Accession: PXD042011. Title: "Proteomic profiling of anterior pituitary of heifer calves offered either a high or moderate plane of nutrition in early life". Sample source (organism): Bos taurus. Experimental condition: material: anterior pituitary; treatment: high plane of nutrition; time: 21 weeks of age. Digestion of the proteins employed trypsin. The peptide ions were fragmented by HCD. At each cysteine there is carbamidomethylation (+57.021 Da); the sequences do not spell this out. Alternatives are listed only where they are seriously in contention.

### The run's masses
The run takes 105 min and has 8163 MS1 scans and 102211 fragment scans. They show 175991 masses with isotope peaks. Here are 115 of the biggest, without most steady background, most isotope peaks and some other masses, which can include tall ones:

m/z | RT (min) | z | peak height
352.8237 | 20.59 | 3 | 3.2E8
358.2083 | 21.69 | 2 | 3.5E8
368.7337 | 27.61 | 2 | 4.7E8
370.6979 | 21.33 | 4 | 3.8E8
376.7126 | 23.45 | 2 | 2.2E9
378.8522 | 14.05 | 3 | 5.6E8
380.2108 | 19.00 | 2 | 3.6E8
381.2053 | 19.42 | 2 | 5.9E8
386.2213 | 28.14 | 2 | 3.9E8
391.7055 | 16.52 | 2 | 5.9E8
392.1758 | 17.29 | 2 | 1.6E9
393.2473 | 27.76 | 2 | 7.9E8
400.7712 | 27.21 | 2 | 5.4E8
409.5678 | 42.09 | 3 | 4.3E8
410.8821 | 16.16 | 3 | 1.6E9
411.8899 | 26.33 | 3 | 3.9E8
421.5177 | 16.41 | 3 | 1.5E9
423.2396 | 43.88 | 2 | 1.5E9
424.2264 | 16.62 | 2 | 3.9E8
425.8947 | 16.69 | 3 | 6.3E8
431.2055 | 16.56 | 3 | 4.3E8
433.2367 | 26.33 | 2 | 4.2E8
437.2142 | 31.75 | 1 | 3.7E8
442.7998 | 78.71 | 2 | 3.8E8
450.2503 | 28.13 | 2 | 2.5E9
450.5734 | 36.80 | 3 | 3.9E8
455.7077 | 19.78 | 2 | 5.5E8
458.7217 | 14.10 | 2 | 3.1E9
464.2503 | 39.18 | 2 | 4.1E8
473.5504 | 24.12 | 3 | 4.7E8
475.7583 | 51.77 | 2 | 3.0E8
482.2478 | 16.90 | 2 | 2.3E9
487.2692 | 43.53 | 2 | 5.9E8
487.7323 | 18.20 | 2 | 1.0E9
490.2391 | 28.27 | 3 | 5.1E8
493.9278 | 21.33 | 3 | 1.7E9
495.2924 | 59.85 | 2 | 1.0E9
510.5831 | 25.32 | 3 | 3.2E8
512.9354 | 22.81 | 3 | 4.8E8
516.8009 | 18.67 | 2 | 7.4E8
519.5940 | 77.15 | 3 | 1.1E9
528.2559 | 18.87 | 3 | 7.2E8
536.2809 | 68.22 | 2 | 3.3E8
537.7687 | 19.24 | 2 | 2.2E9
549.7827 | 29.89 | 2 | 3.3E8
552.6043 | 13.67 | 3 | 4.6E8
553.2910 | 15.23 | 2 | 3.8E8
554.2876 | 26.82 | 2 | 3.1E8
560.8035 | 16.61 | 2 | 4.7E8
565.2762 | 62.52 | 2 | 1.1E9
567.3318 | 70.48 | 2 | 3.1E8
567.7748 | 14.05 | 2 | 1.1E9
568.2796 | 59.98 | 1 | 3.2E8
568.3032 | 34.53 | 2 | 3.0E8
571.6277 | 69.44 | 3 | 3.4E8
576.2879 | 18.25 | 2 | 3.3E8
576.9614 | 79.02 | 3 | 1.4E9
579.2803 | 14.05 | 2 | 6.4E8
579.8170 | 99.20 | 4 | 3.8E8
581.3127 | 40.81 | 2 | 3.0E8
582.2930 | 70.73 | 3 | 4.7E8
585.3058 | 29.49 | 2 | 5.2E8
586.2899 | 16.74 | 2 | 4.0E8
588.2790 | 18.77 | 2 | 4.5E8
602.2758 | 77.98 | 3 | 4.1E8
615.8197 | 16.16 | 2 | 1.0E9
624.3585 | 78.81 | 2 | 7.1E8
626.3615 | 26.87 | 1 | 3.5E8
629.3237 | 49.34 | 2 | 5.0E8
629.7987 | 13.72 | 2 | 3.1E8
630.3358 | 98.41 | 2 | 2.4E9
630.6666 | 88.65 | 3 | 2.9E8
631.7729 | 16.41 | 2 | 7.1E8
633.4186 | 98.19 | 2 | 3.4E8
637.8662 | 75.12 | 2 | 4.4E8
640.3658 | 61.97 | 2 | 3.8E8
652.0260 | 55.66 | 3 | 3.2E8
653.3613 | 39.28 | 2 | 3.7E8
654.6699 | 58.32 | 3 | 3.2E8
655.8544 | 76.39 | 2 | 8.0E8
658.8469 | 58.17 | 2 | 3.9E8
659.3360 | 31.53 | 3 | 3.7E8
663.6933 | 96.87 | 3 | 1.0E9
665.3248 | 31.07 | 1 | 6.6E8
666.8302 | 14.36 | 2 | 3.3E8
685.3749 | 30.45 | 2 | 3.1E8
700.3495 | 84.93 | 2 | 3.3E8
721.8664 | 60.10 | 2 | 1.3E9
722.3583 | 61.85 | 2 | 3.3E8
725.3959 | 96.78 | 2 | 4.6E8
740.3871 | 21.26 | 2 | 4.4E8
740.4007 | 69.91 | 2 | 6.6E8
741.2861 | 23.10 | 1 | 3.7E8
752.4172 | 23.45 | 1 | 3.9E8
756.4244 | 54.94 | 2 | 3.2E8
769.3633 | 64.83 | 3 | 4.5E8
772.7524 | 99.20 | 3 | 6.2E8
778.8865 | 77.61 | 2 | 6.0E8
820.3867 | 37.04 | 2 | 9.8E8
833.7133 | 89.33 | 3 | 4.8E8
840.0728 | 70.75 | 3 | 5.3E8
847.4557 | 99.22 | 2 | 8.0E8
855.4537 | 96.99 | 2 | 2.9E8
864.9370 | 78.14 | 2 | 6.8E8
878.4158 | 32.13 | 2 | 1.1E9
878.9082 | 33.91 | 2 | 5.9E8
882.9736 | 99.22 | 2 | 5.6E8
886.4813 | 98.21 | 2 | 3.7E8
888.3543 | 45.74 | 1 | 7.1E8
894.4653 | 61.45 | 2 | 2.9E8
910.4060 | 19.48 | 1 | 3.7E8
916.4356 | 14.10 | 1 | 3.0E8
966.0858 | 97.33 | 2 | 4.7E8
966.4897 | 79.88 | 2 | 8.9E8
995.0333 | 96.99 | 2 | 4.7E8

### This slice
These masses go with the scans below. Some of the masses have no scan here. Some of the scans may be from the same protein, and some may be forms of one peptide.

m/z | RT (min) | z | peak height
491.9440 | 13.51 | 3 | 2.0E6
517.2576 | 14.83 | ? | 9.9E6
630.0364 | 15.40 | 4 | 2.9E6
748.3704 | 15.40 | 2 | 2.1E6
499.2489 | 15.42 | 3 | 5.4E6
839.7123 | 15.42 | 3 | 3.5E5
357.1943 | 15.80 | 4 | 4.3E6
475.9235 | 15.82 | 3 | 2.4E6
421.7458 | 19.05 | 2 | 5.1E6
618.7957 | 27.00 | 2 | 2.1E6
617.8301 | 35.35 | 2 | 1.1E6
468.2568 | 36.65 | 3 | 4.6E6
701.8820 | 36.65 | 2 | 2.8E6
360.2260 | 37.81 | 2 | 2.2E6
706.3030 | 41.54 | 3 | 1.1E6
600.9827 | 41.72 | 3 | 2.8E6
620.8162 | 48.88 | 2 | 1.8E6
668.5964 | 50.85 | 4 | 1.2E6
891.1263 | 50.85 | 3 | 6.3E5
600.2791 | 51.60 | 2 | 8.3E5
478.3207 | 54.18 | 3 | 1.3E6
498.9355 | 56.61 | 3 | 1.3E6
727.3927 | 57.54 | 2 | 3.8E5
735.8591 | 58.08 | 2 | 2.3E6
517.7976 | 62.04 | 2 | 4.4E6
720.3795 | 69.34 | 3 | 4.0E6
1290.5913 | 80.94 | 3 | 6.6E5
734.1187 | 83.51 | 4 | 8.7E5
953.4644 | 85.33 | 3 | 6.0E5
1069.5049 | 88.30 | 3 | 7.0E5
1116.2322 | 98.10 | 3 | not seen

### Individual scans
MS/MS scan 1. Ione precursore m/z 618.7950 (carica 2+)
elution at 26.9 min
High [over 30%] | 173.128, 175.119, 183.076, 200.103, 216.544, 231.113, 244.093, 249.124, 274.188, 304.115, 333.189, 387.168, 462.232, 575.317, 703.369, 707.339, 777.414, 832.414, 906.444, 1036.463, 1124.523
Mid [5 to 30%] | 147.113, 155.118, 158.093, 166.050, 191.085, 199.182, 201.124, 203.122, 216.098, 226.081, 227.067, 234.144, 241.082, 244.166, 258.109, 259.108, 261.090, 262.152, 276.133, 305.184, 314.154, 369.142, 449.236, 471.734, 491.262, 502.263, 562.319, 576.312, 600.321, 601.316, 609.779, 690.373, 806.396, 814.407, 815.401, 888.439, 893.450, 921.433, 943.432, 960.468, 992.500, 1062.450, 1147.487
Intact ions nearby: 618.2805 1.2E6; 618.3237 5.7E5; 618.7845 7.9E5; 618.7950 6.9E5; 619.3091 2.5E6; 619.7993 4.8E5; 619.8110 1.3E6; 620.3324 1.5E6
Ions assigned:
175.12: y1
333.19: y3
462.23: y4
575.32: y5
703.37: y6
832.41: y7
960.47: y8
158.09: y1-17
814.41: y7-18
815.40: y7-17
943.43: y8-17
471.73: y8-18^2
259.11: b2-18
387.17: b3-18
249.12: a2
609.78: precursor-18^2
Rank 1: EFQEQLESAR (0.99)

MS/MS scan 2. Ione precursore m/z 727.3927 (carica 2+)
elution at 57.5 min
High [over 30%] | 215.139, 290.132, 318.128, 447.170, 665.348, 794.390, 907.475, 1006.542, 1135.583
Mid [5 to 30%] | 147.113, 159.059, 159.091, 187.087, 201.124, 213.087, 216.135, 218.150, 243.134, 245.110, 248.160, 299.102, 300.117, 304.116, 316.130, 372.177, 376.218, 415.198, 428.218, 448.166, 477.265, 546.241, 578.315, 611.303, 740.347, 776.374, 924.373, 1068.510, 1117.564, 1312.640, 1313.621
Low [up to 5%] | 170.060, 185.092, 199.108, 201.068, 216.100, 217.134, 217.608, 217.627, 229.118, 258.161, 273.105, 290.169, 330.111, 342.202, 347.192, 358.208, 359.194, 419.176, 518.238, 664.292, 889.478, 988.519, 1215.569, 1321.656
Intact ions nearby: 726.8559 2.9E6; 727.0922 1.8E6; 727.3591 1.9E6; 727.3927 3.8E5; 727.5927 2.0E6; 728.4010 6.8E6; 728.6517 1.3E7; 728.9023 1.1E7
Ions assigned:
147.11: y1
218.15: y2
415.20: b3
201.12: y2-17
342.20: y8-17^2
258.16: a2
159.09: imm(W)
Rank 1: WVEPQNVVAAAAAK (0.45) / WEVPQNVVAAAAAK (0.15)
These differ by one swap of neighbours.
Another precursor seems to contribute: MWEVLESTTQTK/2 at m/z 726.85, with y2 248.16, b2 318.13, y3 376.22, b3 447.17, y4 477.27, b4 546.24, y5 578.32, y6 665.35, y7 794.39, y8 907.48, y9 1006.54, y10 1135.58, y11 1321.66

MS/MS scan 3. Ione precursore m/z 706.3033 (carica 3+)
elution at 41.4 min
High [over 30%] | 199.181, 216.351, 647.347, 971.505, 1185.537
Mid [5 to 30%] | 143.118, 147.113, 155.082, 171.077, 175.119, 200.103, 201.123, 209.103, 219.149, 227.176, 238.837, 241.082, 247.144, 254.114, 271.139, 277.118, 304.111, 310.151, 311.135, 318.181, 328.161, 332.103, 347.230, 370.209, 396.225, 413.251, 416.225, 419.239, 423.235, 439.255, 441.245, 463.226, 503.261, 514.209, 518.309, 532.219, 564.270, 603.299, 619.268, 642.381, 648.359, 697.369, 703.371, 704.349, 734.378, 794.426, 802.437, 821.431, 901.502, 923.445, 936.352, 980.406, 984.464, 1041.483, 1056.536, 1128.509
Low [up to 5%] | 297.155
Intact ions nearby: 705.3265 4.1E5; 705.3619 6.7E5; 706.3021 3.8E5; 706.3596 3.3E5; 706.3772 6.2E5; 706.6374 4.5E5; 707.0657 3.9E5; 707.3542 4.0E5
Ions assigned:
619.27: y5
936.35: y8
209.10: b2
419.24: b4
518.31: b5
647.35: b6
794.43: b7
923.45: b8
Rank 1: HAPLVEFEEEDSDEREAD (0.90)

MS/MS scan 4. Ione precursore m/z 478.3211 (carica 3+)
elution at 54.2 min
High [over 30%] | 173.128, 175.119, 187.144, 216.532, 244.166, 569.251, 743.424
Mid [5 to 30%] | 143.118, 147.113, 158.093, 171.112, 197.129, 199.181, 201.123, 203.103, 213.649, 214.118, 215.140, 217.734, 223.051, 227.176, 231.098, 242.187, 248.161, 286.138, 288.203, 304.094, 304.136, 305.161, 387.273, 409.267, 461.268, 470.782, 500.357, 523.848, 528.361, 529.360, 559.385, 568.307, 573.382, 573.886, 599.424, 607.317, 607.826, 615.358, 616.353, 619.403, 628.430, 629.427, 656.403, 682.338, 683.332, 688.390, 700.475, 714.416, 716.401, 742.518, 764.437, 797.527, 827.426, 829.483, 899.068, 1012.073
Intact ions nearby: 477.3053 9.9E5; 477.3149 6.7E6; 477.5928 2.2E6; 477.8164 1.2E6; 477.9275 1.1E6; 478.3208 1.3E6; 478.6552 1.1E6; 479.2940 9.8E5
Ions assigned:
175.12: y1
288.20: y2
387.27: y3
500.36: y4
599.42: y5
700.48: y6
797.53: y7
213.65: b3^2
523.85: b9^2
573.38: b10^2
158.09: y1-17
409.27: b3-17
619.40: b5-17
573.89: b10^2+i
Rank 1: RLRPLPTVIVIR (0.99)

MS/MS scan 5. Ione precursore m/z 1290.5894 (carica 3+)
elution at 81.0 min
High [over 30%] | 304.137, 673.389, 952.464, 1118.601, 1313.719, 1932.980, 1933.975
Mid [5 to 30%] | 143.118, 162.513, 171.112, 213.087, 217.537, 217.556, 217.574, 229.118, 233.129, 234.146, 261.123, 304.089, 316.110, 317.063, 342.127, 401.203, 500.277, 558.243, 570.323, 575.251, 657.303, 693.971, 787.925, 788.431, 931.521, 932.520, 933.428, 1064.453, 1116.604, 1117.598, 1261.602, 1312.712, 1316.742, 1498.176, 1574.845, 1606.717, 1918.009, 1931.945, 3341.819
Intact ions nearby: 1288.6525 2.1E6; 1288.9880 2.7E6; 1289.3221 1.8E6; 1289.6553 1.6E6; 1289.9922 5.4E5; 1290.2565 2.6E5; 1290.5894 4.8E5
Ions assigned:
234.15: y2
933.43: y8
1064.45: y9
1498.18: y27^2
171.11: b2
657.30: b6
143.12: a2
Rank 1: VAEDLESEGLMAEEVQAVQQQEVYGAMPRDESDSK via the M+2 peak (0.55)

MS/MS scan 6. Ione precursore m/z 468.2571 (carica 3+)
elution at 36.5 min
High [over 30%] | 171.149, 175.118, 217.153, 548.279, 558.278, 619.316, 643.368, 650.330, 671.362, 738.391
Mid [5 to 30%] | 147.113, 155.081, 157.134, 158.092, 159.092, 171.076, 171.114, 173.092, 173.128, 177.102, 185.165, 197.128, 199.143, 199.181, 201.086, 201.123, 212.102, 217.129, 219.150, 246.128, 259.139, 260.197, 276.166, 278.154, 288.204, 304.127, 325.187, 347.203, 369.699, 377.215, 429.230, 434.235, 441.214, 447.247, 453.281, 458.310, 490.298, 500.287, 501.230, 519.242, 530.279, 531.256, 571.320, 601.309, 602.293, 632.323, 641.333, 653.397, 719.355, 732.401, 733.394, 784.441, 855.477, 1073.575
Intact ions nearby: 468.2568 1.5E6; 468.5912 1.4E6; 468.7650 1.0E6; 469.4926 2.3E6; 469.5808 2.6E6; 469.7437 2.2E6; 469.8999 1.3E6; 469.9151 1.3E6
Ions assigned:
175.12: y1
276.17: y2
347.20: y3
434.24: y4
548.28: y5
619.32: y6
732.40: y7
325.19: y9^3
558.28: b4
671.36: b5
784.44: b6
855.48: b7
158.09: y1-17
259.14: y2-17
531.26: y5-17
601.31: y6-18
602.29: y6-17
530.28: a4
643.37: a5
155.08: internal AT-18
173.09: internal AT
159.09: imm(W)
Rank 1: RWSQLLANSATR (0.99)

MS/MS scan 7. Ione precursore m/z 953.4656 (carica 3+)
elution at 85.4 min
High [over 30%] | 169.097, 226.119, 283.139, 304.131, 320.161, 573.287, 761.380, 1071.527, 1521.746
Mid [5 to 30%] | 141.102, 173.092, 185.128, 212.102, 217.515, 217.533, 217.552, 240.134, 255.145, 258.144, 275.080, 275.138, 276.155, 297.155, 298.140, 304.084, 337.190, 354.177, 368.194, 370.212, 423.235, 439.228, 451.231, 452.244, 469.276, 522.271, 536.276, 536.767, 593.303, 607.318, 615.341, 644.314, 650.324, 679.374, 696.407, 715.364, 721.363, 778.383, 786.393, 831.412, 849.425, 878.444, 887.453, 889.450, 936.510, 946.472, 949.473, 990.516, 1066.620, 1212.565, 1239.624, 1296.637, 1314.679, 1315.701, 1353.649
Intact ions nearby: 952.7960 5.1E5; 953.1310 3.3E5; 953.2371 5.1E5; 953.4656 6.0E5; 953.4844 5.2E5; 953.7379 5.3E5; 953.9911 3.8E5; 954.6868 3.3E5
Ions assigned:
452.24: y8^2
990.52: y9
1314.68: y13
1212.57: y23^2
173.09: b2
320.16: b3
887.45: y17-18^2
Rank 1: TAFLGQNDAFDFSQPAGVSGMAFPRPK via the M+2 peak (0.60)

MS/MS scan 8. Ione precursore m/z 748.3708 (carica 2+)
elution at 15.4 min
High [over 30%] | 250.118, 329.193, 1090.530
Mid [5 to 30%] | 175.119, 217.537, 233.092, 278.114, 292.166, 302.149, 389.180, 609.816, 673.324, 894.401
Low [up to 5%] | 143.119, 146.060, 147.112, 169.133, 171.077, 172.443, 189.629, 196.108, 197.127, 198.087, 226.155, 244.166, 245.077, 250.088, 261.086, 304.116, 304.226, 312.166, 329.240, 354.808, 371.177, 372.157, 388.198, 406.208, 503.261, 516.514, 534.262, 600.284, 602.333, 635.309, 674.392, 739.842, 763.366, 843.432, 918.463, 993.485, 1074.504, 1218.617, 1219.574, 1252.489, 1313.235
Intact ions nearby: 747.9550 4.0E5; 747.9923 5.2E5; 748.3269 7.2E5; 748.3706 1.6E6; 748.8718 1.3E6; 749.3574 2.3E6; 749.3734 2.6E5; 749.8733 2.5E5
Ions assigned:
175.12: y1
534.26: y5
635.31: y6
763.37: y7
894.40: y8
993.49: y9
1090.53: y10
1218.62: y11
609.82: y11^2
278.11: b2
406.21: b3
503.26: b4
602.33: b5
261.09: b2-17
388.20: b3-18
389.18: b3-17
250.12: a2
169.13: internal PV-28
197.13: internal PV
226.16: internal KP
292.17: internal YK
Rank 1: NYKPVMQTTGNSR (0.99)

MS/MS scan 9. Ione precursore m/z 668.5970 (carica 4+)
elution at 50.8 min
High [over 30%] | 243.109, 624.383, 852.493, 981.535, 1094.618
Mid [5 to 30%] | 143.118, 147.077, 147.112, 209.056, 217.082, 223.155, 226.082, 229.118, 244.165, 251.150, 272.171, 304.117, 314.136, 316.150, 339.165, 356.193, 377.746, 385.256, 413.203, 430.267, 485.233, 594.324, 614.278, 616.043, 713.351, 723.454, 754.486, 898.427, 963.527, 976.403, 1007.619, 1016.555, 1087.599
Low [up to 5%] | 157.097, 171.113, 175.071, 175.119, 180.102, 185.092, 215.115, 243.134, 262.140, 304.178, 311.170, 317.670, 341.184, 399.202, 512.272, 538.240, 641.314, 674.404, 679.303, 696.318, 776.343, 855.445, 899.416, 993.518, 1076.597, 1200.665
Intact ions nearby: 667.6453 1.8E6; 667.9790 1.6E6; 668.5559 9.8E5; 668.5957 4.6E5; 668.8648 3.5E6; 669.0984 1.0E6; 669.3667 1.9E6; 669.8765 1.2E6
Ions assigned:
147.11: y1
430.27: y4
754.49: y7
377.75: y7^2
1007.62: y10
674.40: y13^2
993.52: y18^2
175.07: b2
147.08: a2
Rank 1: SSPSEVVEFTTCPDKPGVPVKPSVK (0.90)
Another precursor seems to contribute: NQLEEVPAALPR/2 at m/z 668.87, with y1 175.12, b2 243.11, y2 272.17, b3 356.19, y3 385.26, b4 485.23, b5 614.28, y6 624.38, b6 713.35, y7 723.45, y8 852.49, y9 981.54, y10 1094.62

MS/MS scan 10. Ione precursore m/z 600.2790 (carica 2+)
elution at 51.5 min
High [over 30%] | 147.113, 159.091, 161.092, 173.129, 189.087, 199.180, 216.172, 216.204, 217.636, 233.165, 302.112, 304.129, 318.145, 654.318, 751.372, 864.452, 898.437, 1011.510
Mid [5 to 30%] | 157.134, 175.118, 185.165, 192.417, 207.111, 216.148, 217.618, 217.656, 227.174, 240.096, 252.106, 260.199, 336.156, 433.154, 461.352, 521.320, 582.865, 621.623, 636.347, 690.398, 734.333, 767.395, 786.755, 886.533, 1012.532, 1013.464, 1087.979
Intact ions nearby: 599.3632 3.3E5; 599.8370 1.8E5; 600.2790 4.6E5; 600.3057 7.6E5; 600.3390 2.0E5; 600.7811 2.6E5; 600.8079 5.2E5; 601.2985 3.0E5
Ions assigned:
175.12: y1
654.32: y6
767.40: y7
898.44: y8
1013.46: y9
302.11: b2
433.15: b3
159.09: imm(W)
Rank 1: WDMIYSGATR (0.99)

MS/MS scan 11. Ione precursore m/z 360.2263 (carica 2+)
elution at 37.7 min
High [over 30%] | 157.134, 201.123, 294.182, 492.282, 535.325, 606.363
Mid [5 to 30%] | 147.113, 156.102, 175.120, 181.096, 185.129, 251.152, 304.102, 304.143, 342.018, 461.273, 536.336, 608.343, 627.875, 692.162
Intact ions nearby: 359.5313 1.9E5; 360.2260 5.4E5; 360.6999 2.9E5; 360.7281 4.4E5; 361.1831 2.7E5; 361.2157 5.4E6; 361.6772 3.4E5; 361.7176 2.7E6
Ions assigned:
147.11: y1
294.18: y2
535.33: y5
606.36: y6
185.13: b2
157.13: a2
Rank 1: IAAGIFK (0.98)

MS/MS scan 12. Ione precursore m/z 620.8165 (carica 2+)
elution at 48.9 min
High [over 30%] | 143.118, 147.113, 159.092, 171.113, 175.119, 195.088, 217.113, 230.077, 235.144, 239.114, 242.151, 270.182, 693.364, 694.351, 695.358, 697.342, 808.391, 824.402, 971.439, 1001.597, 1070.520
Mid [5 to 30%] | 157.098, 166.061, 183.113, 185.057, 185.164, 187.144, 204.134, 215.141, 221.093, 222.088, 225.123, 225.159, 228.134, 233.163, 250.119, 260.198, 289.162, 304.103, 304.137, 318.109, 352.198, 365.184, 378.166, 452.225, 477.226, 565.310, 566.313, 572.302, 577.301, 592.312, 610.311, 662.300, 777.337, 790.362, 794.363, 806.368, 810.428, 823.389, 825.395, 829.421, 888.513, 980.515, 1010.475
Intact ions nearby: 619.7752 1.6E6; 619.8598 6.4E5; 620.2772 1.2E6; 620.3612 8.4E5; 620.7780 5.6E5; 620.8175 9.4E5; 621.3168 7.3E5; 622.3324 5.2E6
Ions assigned:
147.11: y1
365.18: y3
592.31: y6
693.36: y7
808.39: y8
971.44: y9
1070.52: y10
171.11: b2
270.18: b3
477.23: y9-18^2
143.12: a2
228.13: internal GGL
378.17: internal VYD
Rank 1: GIVYDTGGLSMK (0.99)

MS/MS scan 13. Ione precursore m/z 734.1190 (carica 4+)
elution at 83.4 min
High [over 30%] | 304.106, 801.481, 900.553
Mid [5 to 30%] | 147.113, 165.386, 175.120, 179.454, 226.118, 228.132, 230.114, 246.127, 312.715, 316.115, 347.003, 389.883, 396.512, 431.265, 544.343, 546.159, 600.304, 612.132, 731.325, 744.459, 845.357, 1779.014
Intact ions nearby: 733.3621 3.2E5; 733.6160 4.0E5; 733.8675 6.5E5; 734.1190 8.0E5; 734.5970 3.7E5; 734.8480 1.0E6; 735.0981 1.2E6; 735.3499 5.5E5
Ions assigned:
147.11: y1
431.27: y4
544.34: y5
744.46: y7
801.48: y8
900.55: y9
600.30: b5
845.36: b14^2
228.13: internal NL
230.11: internal TQ
Rank 1: RITNDAREDEMEDNLTQVGSILGNLK via the M+2 peak (0.90)

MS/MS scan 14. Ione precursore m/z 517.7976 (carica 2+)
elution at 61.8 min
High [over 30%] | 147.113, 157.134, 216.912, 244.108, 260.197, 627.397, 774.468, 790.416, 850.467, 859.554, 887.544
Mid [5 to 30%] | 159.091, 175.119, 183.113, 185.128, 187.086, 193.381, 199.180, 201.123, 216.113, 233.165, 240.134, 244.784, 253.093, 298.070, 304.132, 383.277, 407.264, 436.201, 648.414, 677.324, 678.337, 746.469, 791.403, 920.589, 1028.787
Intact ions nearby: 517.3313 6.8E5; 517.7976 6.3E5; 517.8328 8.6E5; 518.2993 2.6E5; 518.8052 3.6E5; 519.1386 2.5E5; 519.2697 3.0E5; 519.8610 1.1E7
Ions assigned:
147.11: y1
260.20: y2
407.26: y3
850.47: y7
185.13: b2
157.13: a2
Rank 1: ALSDLQFIK (0.99)

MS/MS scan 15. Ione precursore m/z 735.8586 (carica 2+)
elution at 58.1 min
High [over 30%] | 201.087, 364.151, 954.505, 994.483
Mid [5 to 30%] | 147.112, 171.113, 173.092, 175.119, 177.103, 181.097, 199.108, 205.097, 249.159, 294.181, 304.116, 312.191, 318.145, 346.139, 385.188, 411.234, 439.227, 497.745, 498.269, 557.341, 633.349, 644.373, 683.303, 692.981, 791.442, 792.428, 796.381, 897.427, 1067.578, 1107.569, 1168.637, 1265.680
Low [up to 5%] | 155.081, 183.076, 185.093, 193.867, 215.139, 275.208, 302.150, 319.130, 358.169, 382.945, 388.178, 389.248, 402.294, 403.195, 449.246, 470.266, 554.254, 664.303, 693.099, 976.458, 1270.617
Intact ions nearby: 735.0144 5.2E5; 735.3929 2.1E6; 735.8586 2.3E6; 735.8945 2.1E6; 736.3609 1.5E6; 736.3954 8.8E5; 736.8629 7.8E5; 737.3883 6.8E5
Ions assigned:
175.12: y1
439.23: y3
554.25: y4
683.30: y5
796.38: y6
897.43: y7
994.48: y8
497.75: y8^2
1107.57: y9
1270.62: y10
201.09: b2
364.15: b3
976.46: y8-18
183.08: b2-18
346.14: b3-18
173.09: a2
171.11: internal PT-28
181.10: internal PT-18
199.11: internal PT
215.14: internal TI
294.18: internal LPT-18
312.19: internal LPT
Rank 1: EAYLPTIEDTYR (0.99)
Another precursor seems to contribute: GFPTIYFSPANKK/2 at m/z 735.39, with y1 147.11, b2 205.10, y2 275.21, b3 302.15, y3 389.25, b4 403.20, y5 557.34, y6 644.37, y7 791.44, y8 954.51, y10 1168.64, y11 1265.68

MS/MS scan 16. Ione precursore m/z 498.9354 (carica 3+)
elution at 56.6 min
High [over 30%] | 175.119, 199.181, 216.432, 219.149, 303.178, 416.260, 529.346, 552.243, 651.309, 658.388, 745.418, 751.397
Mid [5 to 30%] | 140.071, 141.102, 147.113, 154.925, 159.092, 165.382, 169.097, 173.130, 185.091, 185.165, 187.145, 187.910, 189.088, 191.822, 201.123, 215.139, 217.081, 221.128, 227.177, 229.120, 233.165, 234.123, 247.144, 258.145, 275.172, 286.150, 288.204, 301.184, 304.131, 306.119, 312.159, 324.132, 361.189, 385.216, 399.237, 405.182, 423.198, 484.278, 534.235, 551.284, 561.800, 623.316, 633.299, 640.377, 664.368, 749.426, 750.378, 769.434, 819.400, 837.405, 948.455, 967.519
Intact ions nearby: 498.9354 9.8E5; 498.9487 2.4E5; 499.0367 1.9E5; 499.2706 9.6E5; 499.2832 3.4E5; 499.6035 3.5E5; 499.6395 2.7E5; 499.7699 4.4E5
Ions assigned:
175.12: y1
303.18: y2
416.26: y3
529.35: y4
658.39: y5
745.42: y6
324.13: b3
423.20: b4
552.24: b5
651.31: b6
750.38: b7
837.41: b8
286.15: y2-17
399.24: y3-17
640.38: y5-18
306.12: b3-18
405.18: b4-18
534.24: b5-18
633.30: b6-18
819.40: b8-18
948.46: b9-18
623.32: a6
189.09: internal SE-28
199.18: internal LL-28
201.12: internal VE-28
217.08: internal SE
227.18: internal LL
229.12: internal VE
484.28: internal ELLQ
Rank 1: EGHVEVVSELLQR (0.99)

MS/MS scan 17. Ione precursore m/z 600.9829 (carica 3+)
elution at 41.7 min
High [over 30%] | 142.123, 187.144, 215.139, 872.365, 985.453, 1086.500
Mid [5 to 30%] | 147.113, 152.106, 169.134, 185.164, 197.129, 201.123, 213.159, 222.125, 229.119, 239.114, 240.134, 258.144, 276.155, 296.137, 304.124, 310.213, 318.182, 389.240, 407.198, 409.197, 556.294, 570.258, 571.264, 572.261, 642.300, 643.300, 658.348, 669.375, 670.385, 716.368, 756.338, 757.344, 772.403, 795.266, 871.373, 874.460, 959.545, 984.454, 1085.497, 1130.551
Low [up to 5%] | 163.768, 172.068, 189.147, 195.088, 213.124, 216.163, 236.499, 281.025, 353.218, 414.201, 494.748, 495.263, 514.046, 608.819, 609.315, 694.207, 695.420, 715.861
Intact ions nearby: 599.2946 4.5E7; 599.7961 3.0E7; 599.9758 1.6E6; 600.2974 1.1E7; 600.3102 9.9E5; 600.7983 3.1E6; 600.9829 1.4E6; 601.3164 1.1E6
Ions assigned:
147.11: y1
276.16: y2
389.24: y3
608.82: y10^2
658.35: y11^2
715.86: y12^2
772.40: y13^2
258.14: b2
1086.50: y9-17
240.13: b2-18
353.22: b3-18
716.37: y12^2+i
Rank 1: EKLDVLDQERADLEK (0.99)

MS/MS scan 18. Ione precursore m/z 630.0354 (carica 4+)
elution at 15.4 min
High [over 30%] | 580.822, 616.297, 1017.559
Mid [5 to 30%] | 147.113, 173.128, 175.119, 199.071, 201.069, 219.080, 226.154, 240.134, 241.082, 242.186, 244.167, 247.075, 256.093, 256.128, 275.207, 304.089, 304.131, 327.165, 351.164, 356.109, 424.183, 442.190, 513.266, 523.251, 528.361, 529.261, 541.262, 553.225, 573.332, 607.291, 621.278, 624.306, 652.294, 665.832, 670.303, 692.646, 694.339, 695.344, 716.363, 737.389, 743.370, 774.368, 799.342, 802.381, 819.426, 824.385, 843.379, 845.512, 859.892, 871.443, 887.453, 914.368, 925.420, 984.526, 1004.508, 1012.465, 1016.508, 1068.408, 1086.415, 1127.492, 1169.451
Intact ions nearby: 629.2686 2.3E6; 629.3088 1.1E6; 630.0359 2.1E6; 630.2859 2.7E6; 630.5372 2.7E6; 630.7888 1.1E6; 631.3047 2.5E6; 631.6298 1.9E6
Ions assigned:
147.11: y1
244.17: y2
528.36: y4
887.45: y7
1016.51: y8
616.30: y10^2
665.83: y11^2
716.36: y12^2
802.38: y14^2
859.89: y15^2
692.65: y18^3
240.13: b2
327.17: b3
442.19: b4
541.26: b5
670.30: b6
799.34: b7
914.37: b8
1086.42: b10
226.15: y2-18
607.29: y10-18^2
424.18: b4-18
523.25: b5-18
652.29: b6-18
1068.41: b10-18
1169.45: b11-18
513.27: a5
Rank 1: (pyro)-QKSDVEEDGDTVSQEEDDRKPK (0.99)

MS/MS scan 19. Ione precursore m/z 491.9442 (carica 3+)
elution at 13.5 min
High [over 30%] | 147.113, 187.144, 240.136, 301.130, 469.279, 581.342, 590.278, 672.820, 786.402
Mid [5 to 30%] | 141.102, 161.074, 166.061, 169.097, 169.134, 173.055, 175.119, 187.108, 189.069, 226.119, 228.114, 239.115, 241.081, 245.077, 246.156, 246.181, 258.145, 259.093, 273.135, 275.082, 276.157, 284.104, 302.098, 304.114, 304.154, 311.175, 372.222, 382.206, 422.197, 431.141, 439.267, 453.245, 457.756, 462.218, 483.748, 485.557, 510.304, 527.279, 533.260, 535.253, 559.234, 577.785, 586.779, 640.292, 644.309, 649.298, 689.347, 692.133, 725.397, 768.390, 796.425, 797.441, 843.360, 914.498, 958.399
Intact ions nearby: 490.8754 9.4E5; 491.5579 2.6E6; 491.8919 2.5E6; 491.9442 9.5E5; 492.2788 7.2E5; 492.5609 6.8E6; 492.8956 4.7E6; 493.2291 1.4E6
Ions assigned:
147.11: y1
372.22: y3
469.28: y4
725.40: y7
796.43: y8
439.27: b5
510.30: b6
581.34: b7
258.15: y2-17
226.12: internal PAG
240.14: internal PAA
382.21: internal PAAAA
453.25: internal PAAAAA
Rank 1: KPAAAAAPAGAQPPQK (0.99)
Another precursor seems to contribute: MGDEEKPVGAGEEK/3 at m/z 492.56, with b2 189.07, y2 276.16, y4 462.22, y5 533.26, y6 590.28, y7 689.35, y8 786.40, y9 914.50

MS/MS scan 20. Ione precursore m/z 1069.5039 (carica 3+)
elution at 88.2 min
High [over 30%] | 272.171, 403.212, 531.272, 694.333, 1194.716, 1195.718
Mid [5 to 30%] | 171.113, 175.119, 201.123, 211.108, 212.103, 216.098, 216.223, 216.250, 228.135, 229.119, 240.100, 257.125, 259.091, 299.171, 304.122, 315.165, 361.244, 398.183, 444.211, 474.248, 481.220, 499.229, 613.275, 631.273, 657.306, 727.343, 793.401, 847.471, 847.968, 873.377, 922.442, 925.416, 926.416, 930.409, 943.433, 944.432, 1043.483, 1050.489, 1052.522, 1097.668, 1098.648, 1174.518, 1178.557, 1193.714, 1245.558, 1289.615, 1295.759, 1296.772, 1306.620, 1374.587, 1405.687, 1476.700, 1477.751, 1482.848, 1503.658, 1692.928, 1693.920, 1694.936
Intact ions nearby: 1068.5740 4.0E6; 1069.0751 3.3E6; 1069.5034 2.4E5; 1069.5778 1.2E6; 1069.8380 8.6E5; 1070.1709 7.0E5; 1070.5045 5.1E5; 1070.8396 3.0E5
Ions assigned:
175.12: y1
272.17: y2
403.21: y3
474.25: y4
531.27: y5
694.33: y6
793.40: y7
922.44: y8
1050.49: y9
1178.56: y10
1306.62: y11
1405.69: y12
1476.70: y13
171.11: b2
657.31: b6
873.38: b8
930.41: b9
1043.48: b10
1174.52: b11
1245.56: b12
1374.59: b13
1503.66: b14
229.12: y4-17^2
1289.62: y11-17
299.17: internal VQA
Rank 1: VAEDLESEGLMAEEVQAVQQQEVYGAMPR (0.99)

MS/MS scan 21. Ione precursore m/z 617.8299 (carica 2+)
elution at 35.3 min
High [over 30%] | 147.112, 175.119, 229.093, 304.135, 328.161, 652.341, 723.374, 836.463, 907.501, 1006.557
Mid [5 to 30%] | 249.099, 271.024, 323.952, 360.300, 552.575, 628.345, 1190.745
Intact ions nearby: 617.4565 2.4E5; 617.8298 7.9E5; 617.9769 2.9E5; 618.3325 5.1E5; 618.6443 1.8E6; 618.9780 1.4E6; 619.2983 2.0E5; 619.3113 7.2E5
Ions assigned:
175.12: y1
652.34: y5
723.37: y6
836.46: y7
907.50: y8
229.09: b2
328.16: b3
Rank 1: NNVAIAVTYNR (0.99)

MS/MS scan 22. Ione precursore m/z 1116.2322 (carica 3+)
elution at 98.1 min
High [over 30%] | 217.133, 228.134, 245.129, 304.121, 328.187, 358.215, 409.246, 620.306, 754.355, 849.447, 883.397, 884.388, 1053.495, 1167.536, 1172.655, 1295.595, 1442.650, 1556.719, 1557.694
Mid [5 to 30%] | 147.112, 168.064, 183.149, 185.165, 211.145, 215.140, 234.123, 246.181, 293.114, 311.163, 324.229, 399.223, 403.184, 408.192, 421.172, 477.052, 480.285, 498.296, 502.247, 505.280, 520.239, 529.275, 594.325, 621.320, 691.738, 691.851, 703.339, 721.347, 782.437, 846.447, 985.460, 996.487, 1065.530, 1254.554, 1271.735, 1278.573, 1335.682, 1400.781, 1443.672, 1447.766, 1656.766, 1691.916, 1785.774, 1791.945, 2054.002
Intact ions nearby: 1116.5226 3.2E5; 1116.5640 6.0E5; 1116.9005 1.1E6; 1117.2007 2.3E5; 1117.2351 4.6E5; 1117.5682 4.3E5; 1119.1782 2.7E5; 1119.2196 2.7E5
Ions assigned:
147.11: y1
246.18: y2
409.25: y3
480.29: y4
594.33: y6
754.36: y7
883.40: y8
996.49: y9
1053.50: y10
1167.54: y11
1295.60: y12
1442.65: y13
1556.72: y14
245.13: b2
358.22: b3
505.28: b4
620.31: b5
721.35: b6
849.45: b7
1172.66: b10
1271.74: b11
1691.92: b14
846.45: b14^2
1278.57: y12-17
884.39: y16-17^2
703.34: b6-18
217.13: a2
183.15: internal PL-28
211.15: internal PL
228.13: internal VQ
293.11: internal YE
324.23: internal PLI
421.17: internal QYE
520.24: internal VQYE
Rank 1: PFIFDTKPLIVQYEVNFQNGIECGGAYVK (0.99)

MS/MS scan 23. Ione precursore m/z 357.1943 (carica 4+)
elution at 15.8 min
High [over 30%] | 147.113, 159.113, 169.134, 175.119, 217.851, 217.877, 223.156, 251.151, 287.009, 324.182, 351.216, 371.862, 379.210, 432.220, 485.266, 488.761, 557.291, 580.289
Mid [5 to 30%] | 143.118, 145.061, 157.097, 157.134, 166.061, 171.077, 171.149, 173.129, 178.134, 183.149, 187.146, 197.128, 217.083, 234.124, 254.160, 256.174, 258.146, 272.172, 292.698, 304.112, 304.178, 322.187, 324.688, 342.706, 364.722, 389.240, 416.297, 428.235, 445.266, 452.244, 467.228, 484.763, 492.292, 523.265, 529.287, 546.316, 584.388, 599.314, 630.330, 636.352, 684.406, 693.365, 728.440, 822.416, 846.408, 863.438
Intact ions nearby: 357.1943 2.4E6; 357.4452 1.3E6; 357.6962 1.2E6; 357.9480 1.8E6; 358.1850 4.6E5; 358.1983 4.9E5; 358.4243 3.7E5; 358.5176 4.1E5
Ions assigned:
175.12: y1
445.27: y4
546.32: y5
324.18: y6^2
863.44: y8
432.22: y8^2
488.76: y9^2
557.29: y10^2
371.86: y10^3
452.24: y13^3
428.24: y4-17
529.29: y5-17
630.33: y6-17
846.41: y8-17
322.19: internal ALH
379.21: internal GALH
467.23: internal HITD
Rank 1: AGALHITDTTGGRR (0.99)

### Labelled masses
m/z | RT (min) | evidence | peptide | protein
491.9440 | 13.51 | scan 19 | KPAAAAAPAGAQPPQK | DIRAS3
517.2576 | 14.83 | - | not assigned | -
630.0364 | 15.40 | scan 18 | (pyro)-QKSDVEEDGDTVSQEEDDRKPK | CANX
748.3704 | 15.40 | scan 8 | NYKPVMQTTGNSR | NCEH1
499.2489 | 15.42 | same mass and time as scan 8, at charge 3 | NYKPVMQTTGNSR | NCEH1
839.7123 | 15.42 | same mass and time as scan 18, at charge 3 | (pyro)-QKSDVEEDGDTVSQEEDDRKPK | CANX
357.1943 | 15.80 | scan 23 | AGALHITDTTGGRR | DIRAS3
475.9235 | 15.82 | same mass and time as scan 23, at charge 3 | AGALHITDTTGGRR | DIRAS3
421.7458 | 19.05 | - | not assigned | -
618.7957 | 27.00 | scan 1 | EFQEQLESAR | MCCC1
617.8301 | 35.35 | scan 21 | NNVAIAVTYNR | MCCC1
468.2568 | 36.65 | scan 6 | RWSQLLANSATR | SPTAN1
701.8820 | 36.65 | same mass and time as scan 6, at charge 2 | RWSQLLANSATR | SPTAN1
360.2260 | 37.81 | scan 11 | IAAGIFK | BROX
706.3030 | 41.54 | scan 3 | HAPLVEFEEEDSDEREAD | MCCC1
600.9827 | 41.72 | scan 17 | EKLDVLDQERADLEK | SPTAN1
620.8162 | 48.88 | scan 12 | GIVYDTGGLSMK | NPEPL1
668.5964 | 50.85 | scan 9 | SSPSEVVEFTTCPDKPGVPVKPSVK | FNDC3A
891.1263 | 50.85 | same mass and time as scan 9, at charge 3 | SSPSEVVEFTTCPDKPGVPVKPSVK | FNDC3A
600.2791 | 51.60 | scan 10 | WDMIYSGATR | FNDC3A
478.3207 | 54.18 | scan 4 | RLRPLPTVIVIR | DIRAS3
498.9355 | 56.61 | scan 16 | EGHVEVVSELLQR | ANK3
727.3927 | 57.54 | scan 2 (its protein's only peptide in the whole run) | WVEPQNVVAAAAAK (only a guess) | MAGED4, if the peptide is right (rests on one peptide)
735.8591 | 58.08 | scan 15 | EAYLPTIEDTYR | DIRAS3
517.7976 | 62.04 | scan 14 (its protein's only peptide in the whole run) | ALSDLQFIK | CNNM3 (rests on one peptide)
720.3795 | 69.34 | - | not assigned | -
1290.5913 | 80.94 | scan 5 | VAEDLESEGLMAEEVQAVQQQEVYGAMPRDESDSK via the M+2 peak (uncertain) | SPTAN1, if the peptide is right
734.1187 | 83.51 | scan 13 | RITNDAREDEMEDNLTQVGSILGNLK via the M+2 peak | SNAP23
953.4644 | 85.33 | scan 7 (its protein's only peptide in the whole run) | TAFLGQNDAFDFSQPAGVSGMAFPRPK via the M+2 peak (uncertain) | MAGED4, if the peptide is right (rests on one peptide)
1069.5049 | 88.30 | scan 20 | VAEDLESEGLMAEEVQAVQQQEVYGAMPR | SPTAN1
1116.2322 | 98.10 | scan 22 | PFIFDTKPLIVQYEVNFQNGIECGGAYVK | CANX

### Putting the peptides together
- Scans 1, 3 and 21: 3 peptides of Methylcrotonoyl-CoA carboxylase subunit alpha, mitochondrial (MCCC1, E1BGC1). These scans cover residues 247-256, 584-594 and 732-749 of its 749 residues.
- Scans 4, 15, 19 and 23: 4 peptides of DIRAS family GTPase 3 (DIRAS3, Q3ZBQ6). These scans cover residues 15-26, 63-74, 83-96 and 200-215 of its 233 residues.
- Scans 6, 17 and 20: 3 peptides of Spectrin alpha chain, non-erythrocytic 1 (SPTAN1, A0A3Q1N827). These scans cover residues 1153-1181, 1418-1432 and 2069-2080 of its 2498 residues. Scan 5 may belong here too.
- Scans 9 and 10: 2 peptides of Fibronectin type-III domain-containing protein 3A (FNDC3A, A0A3Q1LW57). These scans cover residues 611-635 and 674-683 of its 1260 residues.
- Scans 18 and 22: 2 peptides of Calnexin (CANX, A7Z066). These scans cover residues 139-167 and 553-574 of its 593 residues.